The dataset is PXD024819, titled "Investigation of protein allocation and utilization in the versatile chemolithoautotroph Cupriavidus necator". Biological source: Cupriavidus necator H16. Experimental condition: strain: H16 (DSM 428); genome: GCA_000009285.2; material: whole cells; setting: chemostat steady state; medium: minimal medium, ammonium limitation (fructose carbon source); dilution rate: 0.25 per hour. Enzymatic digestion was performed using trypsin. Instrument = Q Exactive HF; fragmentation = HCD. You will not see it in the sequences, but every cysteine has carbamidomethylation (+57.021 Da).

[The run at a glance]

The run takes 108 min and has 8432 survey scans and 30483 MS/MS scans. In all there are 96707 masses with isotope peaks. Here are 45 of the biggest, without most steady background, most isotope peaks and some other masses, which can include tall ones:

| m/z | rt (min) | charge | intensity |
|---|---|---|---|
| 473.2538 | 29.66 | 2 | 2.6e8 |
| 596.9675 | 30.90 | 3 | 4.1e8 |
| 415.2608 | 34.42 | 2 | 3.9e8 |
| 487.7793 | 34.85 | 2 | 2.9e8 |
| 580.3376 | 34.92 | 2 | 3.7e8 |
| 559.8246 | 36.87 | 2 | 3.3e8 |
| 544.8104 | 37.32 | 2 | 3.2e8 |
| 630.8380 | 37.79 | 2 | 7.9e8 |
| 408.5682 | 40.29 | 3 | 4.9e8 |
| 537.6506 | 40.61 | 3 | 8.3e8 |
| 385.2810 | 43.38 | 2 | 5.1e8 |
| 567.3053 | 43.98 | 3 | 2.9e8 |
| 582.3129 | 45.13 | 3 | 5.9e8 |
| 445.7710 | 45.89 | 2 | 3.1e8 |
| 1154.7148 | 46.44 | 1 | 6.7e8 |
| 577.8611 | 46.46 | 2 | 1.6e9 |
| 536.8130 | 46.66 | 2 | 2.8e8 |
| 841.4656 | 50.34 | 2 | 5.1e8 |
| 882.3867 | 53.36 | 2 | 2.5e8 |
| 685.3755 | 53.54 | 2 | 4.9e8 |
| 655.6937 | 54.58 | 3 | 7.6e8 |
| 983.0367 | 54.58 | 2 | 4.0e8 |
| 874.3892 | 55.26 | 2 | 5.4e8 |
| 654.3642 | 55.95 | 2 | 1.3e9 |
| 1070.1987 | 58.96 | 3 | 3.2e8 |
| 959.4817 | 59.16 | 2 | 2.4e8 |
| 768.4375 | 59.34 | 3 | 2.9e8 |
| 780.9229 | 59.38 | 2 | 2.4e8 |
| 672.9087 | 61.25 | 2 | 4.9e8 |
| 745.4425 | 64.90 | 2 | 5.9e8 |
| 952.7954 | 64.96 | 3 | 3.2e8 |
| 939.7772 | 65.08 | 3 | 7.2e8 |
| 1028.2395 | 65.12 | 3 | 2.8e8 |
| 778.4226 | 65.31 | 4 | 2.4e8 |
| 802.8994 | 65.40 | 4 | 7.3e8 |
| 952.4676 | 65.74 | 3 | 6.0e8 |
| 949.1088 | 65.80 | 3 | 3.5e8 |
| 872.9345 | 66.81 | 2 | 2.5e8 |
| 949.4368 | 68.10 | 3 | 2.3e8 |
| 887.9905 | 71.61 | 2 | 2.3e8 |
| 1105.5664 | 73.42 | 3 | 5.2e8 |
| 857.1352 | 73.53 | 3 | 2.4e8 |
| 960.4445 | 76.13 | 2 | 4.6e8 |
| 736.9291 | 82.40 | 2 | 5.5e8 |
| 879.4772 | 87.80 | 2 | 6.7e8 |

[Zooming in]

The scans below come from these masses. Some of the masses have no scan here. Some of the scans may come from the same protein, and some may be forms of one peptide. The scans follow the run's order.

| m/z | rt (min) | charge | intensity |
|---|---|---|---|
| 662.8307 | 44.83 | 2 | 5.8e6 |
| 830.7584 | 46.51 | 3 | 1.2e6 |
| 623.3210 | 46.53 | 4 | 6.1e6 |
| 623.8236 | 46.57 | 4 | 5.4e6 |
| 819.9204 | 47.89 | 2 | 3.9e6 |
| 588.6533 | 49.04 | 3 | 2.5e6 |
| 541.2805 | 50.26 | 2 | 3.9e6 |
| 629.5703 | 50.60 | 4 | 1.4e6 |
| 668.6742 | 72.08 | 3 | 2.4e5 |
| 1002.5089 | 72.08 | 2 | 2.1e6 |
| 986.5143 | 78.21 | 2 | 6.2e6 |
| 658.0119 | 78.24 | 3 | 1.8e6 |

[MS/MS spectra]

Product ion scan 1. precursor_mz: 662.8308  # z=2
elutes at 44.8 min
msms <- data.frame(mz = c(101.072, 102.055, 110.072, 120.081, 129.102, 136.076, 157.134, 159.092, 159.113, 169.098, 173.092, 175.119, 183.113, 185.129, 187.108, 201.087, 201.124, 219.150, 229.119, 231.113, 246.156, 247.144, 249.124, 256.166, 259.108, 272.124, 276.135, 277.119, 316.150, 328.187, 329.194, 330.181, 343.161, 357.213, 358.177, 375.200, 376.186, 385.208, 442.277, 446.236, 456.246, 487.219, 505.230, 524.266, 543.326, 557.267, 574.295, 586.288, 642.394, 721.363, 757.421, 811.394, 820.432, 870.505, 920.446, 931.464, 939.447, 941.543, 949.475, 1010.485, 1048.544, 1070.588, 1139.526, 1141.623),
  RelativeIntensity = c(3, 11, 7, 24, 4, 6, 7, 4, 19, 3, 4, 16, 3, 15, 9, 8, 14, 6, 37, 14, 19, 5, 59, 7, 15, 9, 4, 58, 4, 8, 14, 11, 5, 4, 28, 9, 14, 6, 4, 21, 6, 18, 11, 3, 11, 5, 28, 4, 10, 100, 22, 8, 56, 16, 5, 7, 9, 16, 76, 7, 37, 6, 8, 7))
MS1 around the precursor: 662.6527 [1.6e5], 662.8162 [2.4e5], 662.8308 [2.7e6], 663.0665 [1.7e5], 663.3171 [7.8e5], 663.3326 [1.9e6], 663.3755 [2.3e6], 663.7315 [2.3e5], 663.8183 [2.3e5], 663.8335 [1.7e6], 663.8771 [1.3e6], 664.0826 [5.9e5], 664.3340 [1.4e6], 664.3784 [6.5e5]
Plausible peptides:
1. EFVEVFQAEAR | 0.99
From: GMP synthase [glutamine-hydrolyzing] (guaA, Q0KA43)
Fragment matches:
721.36	y6
949.48	y8
249.12	a2
277.12	b2
820.43	y7
1048.54	y9
229.12	int. VE
358.18	b3-H2O
574.30	y5
120.08	imm F
446.24	y4
246.16	y2
487.22	b4-H2O
175.12	y1
259.11	b2-H2O
376.19	b3
201.12	int. VE-CO
505.23	b4
102.06	a1
272.12	int. AEA
375.20	y3
201.09	int. AE
328.19	int. VEV
931.46	y8-H2O
219.15	int. FV-CO
247.14	int. FV
557.27	y5-NH3
586.29	b5-H2O
173.09	int. AE-CO
276.14	int. FQ
101.07	imm Q
Likely also present: LAAEAIDVTLPGR, 2+, precursor 663.38. Ions: b2 185.13, b3 256.17, y3 329.19, b4 385.21, y4 442.28, b5 456.25, y5 543.33, y6 642.39, y7 757.42, y8 870.51, y9 941.54, y10 1070.59, y11 1141.62

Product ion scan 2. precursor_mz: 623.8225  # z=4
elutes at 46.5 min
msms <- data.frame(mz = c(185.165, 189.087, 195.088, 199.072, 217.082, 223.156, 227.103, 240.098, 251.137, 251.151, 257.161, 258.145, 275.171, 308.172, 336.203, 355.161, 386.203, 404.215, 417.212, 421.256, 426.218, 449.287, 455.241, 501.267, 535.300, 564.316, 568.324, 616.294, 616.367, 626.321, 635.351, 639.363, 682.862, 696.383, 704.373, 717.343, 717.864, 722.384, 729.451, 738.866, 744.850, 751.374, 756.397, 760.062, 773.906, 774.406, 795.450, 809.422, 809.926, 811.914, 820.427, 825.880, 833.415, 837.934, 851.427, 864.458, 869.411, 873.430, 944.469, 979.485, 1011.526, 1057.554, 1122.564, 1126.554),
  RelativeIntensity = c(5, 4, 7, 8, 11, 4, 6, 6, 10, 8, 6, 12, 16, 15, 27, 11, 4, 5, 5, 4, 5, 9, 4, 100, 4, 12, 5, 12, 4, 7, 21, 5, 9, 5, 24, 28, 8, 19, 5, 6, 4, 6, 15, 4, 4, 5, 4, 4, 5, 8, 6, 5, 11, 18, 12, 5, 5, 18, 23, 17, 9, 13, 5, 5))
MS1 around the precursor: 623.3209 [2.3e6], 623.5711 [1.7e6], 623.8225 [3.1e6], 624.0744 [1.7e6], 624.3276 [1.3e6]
Plausible peptides:
1. VVHIDASEQFLGHLAGVTDPEQK selected as M+2 | 0.99
From: GMP synthase [glutamine-hydrolyzing] (guaA, Q0KA43)
Fragment matches:
501.27	y4
717.34	y6
336.20	b3
704.37	b7-H2O
944.47	y9
635.35	b6
722.38	b7
873.43	y8
837.93	b16++
979.49	b9
275.17	y2
308.17	int. LGH
756.40	y14++
1057.55	y10
258.15	y2-NH3
616.29	y5
851.43	b8
564.32	b5
355.16	int. PEQ
833.42	b8-H2O
217.08	int. SE
251.14	y4++
682.86	y13++
449.29	b4
811.91	y15-NH3++
199.07	int. SE-H2O
251.15	int. HI
195.09	int. GH
626.32	y12++
257.16	y2-H2O
227.10	int. PE
820.43	y15++
809.93	b15++ isotope
417.21	b8-H2O++
774.41	b14++ isotope
1126.55	b10
426.22	b8++
404.22	y3
809.42	b15++
189.09	int. SE-CO
773.91	b14++
386.20	y3-H2O
223.16	int. HI-CO
455.24	int. FLGH
421.26	int. LGHL

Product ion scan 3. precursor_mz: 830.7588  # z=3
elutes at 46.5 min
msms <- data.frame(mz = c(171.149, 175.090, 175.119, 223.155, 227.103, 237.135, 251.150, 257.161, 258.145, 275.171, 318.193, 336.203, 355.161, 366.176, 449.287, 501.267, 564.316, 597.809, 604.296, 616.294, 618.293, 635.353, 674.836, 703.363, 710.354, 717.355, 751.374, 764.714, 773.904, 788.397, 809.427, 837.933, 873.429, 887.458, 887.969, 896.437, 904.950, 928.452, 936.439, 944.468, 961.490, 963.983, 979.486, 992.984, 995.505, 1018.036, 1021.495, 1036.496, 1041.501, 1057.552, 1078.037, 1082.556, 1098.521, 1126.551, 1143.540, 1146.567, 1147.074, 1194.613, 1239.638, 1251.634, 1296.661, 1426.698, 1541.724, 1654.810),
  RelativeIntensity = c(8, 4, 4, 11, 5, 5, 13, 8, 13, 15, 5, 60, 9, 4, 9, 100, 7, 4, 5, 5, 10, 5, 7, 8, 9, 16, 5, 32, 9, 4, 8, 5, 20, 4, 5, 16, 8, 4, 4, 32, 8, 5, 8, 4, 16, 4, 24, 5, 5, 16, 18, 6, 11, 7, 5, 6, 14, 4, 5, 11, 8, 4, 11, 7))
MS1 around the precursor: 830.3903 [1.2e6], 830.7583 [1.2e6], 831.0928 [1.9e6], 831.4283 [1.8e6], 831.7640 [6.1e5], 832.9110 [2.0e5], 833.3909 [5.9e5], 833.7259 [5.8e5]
Plausible peptides:
1. VVHIDASEQFLGHLAGVTDPEQK | 0.99
From: GMP synthase [glutamine-hydrolyzing] (guaA, Q0KA43)
Fragment matches:
501.27	y4
336.20	b3
944.47	y9
764.71	y21+++
1021.50	y19++
873.43	y8
1078.04	y20++
995.51	b19++
1057.55	y10
275.17	y2
1147.07	y21++ isotope
258.15	y2-NH3
251.15	int. HI
223.16	int. HI-CO
1251.63	y12
449.29	b4
773.90	b14++
355.16	int. PEQ
171.15	a2
1296.66	b12
809.43	b15++
257.16	y2-H2O
979.49	b9
564.32	b5
1126.55	b10
1146.57	y21++
227.10	int. PE
963.98	y18++
837.93	b16++
635.35	b6
318.19	b3-H2O
237.14	int. VH
1239.64	b11
616.29	y5
1194.61	y11
597.81	y11++
366.18	int. HID

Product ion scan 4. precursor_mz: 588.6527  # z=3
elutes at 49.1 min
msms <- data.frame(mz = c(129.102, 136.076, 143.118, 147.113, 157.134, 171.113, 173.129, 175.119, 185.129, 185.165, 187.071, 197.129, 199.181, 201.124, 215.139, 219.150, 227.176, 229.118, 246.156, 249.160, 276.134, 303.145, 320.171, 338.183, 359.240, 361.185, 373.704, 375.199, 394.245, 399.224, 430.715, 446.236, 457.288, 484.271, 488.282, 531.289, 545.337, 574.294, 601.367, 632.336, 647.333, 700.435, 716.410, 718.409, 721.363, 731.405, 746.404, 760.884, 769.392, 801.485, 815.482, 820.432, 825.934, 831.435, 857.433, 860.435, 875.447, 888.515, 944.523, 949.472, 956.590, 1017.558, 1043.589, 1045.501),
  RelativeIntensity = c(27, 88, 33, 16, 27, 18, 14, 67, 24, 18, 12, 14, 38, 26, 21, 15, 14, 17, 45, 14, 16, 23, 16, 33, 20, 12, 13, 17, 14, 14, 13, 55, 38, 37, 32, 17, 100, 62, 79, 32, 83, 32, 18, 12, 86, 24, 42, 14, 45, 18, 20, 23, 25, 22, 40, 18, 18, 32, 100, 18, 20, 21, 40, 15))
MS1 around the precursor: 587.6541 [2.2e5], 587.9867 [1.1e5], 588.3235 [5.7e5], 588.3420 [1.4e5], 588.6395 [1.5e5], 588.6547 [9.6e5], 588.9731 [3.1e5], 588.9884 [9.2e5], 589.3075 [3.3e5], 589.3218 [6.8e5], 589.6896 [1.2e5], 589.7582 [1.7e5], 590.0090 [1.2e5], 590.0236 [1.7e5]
Compared with scan 1, the neutral mass is about 439.29 Da heavier. Shared peaks include that scan's y1, y2, y3, y4, y5, y6, y7 and y8. Shifted by that mass: scan 1's b2 to 716.41 (b6 here), b3 to 815.48 (b7 here), b4 to 944.52 (b8 here).
Plausible peptides:
1. IIGREFVEVFQAEAR | 0.99
From: GMP synthase [glutamine-hydrolyzing] (guaA, Q0KA43)
Fragment matches:
944.52	b8
721.36	y6
175.12	y1
574.29	y5
446.24	y4
246.16	y2
769.39	y13++
1043.59	b9
199.18	a2
825.93	y14++
820.43	y7
815.48	b7
949.47	y8
716.41	b6
375.20	y3
760.88	y13-NH3++
227.18	b2
361.19	y6++

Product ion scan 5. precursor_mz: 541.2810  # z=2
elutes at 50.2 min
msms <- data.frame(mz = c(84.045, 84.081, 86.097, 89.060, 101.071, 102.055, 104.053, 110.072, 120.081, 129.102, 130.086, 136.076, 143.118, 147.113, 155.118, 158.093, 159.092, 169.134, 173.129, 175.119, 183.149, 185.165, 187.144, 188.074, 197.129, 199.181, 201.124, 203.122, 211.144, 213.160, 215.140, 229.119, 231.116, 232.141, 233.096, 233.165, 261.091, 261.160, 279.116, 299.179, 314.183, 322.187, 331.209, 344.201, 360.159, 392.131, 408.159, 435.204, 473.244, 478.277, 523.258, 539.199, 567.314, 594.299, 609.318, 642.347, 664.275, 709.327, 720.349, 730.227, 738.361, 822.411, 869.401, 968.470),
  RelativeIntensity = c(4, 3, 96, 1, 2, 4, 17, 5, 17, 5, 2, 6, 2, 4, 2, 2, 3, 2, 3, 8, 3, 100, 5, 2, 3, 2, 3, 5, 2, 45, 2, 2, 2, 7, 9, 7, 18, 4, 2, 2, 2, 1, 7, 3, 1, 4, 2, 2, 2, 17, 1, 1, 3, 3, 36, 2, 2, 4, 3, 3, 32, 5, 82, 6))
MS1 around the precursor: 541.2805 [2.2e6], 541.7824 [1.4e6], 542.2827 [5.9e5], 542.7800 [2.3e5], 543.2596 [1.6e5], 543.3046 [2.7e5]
Plausible peptides:
1. LVMEMFVGR | 0.99
From: GMP synthase [glutamine-hydrolyzing] (guaA, Q0KA43)
Fragment matches:
185.17	a2
86.10	imm L/I
869.40	y7
213.16	b2
609.32	y5
738.36	y6
261.09	int. ME
120.08	imm F
104.05	imm M
478.28	y4
233.10	int. ME-CO
175.12	y1
232.14	y2
331.21	y3
968.47	y8
203.12	int. VM-CO
102.06	imm E
392.13	int. MEM
84.05	imm E-H2O
344.20	b3
720.35	y6-H2O
231.12	int. VM
473.24	b4
158.09	y1-NH3
314.18	y3-NH3
435.20	y7++
279.12	int. MF
408.16	int. EMF
360.16	int. VME
539.20	int. MEMF

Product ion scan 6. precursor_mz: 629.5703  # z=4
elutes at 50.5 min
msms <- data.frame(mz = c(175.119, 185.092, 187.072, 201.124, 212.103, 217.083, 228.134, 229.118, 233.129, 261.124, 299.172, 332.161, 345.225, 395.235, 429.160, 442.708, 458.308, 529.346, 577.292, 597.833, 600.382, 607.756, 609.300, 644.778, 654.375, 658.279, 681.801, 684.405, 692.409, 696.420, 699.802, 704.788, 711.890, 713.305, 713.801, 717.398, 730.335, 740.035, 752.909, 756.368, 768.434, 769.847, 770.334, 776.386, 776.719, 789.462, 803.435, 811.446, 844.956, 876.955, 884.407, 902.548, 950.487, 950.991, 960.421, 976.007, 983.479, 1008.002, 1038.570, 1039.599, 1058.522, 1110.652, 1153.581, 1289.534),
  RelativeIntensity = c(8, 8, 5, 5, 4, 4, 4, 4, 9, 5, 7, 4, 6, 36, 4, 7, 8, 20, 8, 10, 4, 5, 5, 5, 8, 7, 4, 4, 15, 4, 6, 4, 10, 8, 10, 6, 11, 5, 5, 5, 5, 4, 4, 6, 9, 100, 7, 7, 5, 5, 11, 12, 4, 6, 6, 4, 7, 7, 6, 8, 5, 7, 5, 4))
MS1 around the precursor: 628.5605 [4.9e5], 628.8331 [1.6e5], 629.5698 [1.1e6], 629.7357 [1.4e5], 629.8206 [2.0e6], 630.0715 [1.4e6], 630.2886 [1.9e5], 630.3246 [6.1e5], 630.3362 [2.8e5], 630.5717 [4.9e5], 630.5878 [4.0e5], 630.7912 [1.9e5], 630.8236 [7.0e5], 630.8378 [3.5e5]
Plausible peptides:
1. AVQTTDFM(ox)TAHWAHLPYALLGR | 0.99
From: GMP synthase [glutamine-hydrolyzing] (guaA, Q0KA43)
Fragment matches:
789.46	y7
395.24	y7++
529.35	y5
692.41	y6
902.55	y8
233.13	int. PY-CO
1039.60	y9
175.12	y1
458.31	y4
1110.65	y10
1008.00	y17++
803.44	y14++
299.17	b3
717.40	y12++
950.99	y16++ isotope
345.23	y3
876.96	y15++
1058.52	y18++
261.12	int. PY
752.91	y13++
844.96	y15-CH4SO++
976.01	y17-CH4SO++
332.16	int. PYA
228.13	int. VQ
217.08	int. TD
950.49	y16++
Likely also present: M(ox)IFHANPGVIDLGVNIDHVATLR, 4+, precursor 630.34. Ions: y6 696.42, b6 730.34, y7 811.45, b8 884.41, b9 983.48, y9 1038.57

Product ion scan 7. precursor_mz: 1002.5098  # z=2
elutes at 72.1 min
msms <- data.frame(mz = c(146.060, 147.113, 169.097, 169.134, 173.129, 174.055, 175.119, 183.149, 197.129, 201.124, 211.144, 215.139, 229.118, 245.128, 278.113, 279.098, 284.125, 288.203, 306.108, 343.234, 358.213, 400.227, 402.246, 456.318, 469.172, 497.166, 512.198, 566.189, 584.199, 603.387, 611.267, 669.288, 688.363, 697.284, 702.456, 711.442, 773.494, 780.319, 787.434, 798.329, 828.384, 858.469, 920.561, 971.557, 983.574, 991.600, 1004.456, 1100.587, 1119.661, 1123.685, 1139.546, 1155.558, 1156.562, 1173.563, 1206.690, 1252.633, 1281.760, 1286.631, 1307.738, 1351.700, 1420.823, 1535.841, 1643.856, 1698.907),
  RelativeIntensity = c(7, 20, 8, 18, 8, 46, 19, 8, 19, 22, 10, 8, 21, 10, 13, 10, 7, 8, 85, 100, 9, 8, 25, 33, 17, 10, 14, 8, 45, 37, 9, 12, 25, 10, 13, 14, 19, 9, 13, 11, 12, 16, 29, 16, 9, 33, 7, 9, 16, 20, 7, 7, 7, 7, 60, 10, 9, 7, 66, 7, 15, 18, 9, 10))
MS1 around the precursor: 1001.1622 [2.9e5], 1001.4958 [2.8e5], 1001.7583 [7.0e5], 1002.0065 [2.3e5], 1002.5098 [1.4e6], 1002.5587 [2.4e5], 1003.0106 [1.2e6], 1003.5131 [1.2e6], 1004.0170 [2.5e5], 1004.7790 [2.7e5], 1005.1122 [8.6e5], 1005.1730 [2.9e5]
Plausible peptides:
1. SW(diox)YDLTSQAFAVFLPVK | 0.90
From: GMP synthase [glutamine-hydrolyzing] (guaA, Q0KA43)
Fragment matches:
343.23	y3
306.11	b2
1307.74	y12
1206.69	y11
584.20	b4
603.39	y5
991.60	y9
456.32	y4
920.56	y8
201.12	int. DL-CO
229.12	int. DL
147.11	y1
773.49	y7
197.13	int. PV
1535.84	y14
169.13	int. PV-CO
469.17	b3
1119.66	y10
1420.82	y13
278.11	a2
702.46	y6
669.29	a5
798.33	b6
211.14	int. LP
697.28	b5
1698.91	y15
279.10	int. YD
497.17	int. W(diox)YD
780.32	b6-H2O
358.21	int. FLP
566.19	b4-H2O
183.15	int. LP-CO
215.14	int. LT

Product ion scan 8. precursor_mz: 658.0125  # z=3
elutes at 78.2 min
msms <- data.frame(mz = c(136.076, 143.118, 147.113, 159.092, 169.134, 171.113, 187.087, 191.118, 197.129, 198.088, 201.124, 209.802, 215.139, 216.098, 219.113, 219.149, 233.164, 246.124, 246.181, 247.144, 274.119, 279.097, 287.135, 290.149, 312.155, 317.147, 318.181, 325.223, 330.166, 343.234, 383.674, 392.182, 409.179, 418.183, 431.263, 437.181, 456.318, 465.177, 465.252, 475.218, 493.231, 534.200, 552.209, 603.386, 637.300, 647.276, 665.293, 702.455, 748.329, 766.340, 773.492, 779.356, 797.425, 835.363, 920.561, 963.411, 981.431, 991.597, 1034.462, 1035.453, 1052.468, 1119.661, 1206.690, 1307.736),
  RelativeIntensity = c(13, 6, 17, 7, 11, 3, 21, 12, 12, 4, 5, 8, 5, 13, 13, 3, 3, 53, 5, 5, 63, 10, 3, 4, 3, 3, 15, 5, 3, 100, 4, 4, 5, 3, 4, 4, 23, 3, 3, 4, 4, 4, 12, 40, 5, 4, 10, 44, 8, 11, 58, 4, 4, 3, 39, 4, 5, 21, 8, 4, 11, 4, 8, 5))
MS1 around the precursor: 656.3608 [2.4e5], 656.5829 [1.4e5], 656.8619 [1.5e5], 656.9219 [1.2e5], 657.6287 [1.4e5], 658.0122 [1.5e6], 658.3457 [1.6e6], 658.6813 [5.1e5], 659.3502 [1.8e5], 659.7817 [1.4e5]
Relative to scan 7, this peptide measures about 31.99 Da lighter. Shared peaks include scan 7's y5, y6, y7, y8, y9, y10, y11 and y12. Shifted by that mass: scan 7's b2 to 274.12, b3 to 437.18, b4 to 552.21, b5 to 665.29, b6 to 766.34.
Plausible peptides:
1. SWYDLTSQAFAVFLPVK | 0.99
From: GMP synthase [glutamine-hydrolyzing] (guaA, Q0KA43)
Fragment matches:
343.23	y3
274.12	b2
773.49	y7
246.12	a2
702.46	y6
603.39	y5
920.56	y8
456.32	y4
991.60	y9
147.11	y1
318.18	int. FAV
219.11	int. AF
136.08	imm Y
216.10	int. SQ
552.21	b4
191.12	int. AF-CO
197.13	int. PV
169.13	int. PV-CO
1052.47	b9
766.34	b6
665.29	b5
279.10	int. YD
1034.46	b9-H2O
748.33	b6-H2O
1206.69	y11
159.09	imm W
143.12	int. AV-CO
637.30	a5
215.14	int. LT
1307.74	y12
246.18	y2
981.43	b8
247.14	int. VF
325.22	y3-H2O
198.09	int. SQ-H2O
1119.66	y10
534.20	b4-H2O
647.28	b5-H2O
431.26	int. AVFL
392.18	int. YDL
290.15	int. AFA
437.18	b3
493.23	int. YDLT
465.18	int. WYD
287.14	int. SQA
317.15	int. TSQ
330.17	int. DLT
465.25	int. FAVF
171.11	int. AV
835.36	b7-H2O
312.16	int. DLT-H2O
219.15	int. VF-CO

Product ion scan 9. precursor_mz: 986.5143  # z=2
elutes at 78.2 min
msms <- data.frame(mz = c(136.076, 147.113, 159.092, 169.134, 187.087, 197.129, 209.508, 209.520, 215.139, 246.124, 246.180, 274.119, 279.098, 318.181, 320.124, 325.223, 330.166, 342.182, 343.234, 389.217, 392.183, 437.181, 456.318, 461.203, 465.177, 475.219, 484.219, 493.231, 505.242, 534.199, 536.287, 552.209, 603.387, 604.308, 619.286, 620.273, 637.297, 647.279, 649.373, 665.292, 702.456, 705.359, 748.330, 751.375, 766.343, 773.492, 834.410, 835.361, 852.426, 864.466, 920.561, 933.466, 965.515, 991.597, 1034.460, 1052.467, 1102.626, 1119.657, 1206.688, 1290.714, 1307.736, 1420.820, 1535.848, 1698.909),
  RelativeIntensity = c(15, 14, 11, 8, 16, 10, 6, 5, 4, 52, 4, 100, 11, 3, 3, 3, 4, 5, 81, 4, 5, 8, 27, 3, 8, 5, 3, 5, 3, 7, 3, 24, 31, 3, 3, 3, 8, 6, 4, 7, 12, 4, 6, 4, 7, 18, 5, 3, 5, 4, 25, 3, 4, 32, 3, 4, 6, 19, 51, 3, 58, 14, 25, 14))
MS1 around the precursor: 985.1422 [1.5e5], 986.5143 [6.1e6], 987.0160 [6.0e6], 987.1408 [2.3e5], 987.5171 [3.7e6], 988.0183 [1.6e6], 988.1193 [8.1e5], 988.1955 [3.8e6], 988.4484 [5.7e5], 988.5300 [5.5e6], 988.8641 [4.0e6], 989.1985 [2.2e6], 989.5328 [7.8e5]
Same neutral mass as scan 8, in a different charge state and at about the same time. The peaks in common include scan 8's y5, y6, y7, y8, y9, y10, y11 and y12.
Plausible peptides:
1. SWYDLTSQAFAVFLPVK | 0.99
From: GMP synthase [glutamine-hydrolyzing] (guaA, Q0KA43)
Fragment matches:
274.12	b2
343.23	y3
1307.74	y12
246.12	a2
1206.69	y11
991.60	y9
603.39	y5
456.32	y4
920.56	y8
1535.85	y14
552.21	b4
1119.66	y10
773.49	y7
136.08	imm Y
147.11	y1
1420.82	y13
1698.91	y15
702.46	y6
279.10	int. YD
159.09	imm W
197.13	int. PV
465.18	int. WYD
637.30	a5
169.13	int. PV-CO
437.18	b3
665.29	b5
766.34	b6
534.20	b4-H2O
1102.63	y10-NH3
647.28	b5-H2O
748.33	b6-H2O
392.18	int. YDL
493.23	int. YDLT
215.14	int. LT
330.17	int. DLT
1052.47	b9
389.22	int. AFAV
246.18	y2
318.18	int. FAV
1034.46	b9-H2O
1290.71	y12-NH3
835.36	b7-H2O
325.22	y3-H2O

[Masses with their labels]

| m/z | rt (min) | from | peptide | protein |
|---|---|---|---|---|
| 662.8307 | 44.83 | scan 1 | EFVEVFQAEAR | guaA |
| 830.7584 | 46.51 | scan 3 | VVHIDASEQFLGHLAGVTDPEQK | guaA |
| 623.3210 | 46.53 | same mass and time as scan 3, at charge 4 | VVHIDASEQFLGHLAGVTDPEQK | guaA |
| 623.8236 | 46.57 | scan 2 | VVHIDASEQFLGHLAGVTDPEQK selected as M+2 | guaA |
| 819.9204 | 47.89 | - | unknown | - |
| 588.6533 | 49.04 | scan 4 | IIGREFVEVFQAEAR | guaA |
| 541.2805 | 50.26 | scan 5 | LVMEMFVGR | guaA |
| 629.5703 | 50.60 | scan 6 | AVQTTDFM(ox)TAHWAHLPYALLGR | guaA |
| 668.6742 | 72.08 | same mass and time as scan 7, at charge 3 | SW(diox)YDLTSQAFAVFLPVK | guaA |
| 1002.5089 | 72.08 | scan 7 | SW(diox)YDLTSQAFAVFLPVK | guaA |
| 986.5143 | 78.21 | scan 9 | SWYDLTSQAFAVFLPVK | guaA |
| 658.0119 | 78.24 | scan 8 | SWYDLTSQAFAVFLPVK | guaA |

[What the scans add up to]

- Scans 1, 2, 3, 4, 5, 6, 7, 8 and 9: 6 peptides of GMP synthase [glutamine-hydrolyzing] (guaA, Q0KA43). These scans cover residues 267-275, 280-302, 305-319, 453-469 and 488-509 of its 539 residues.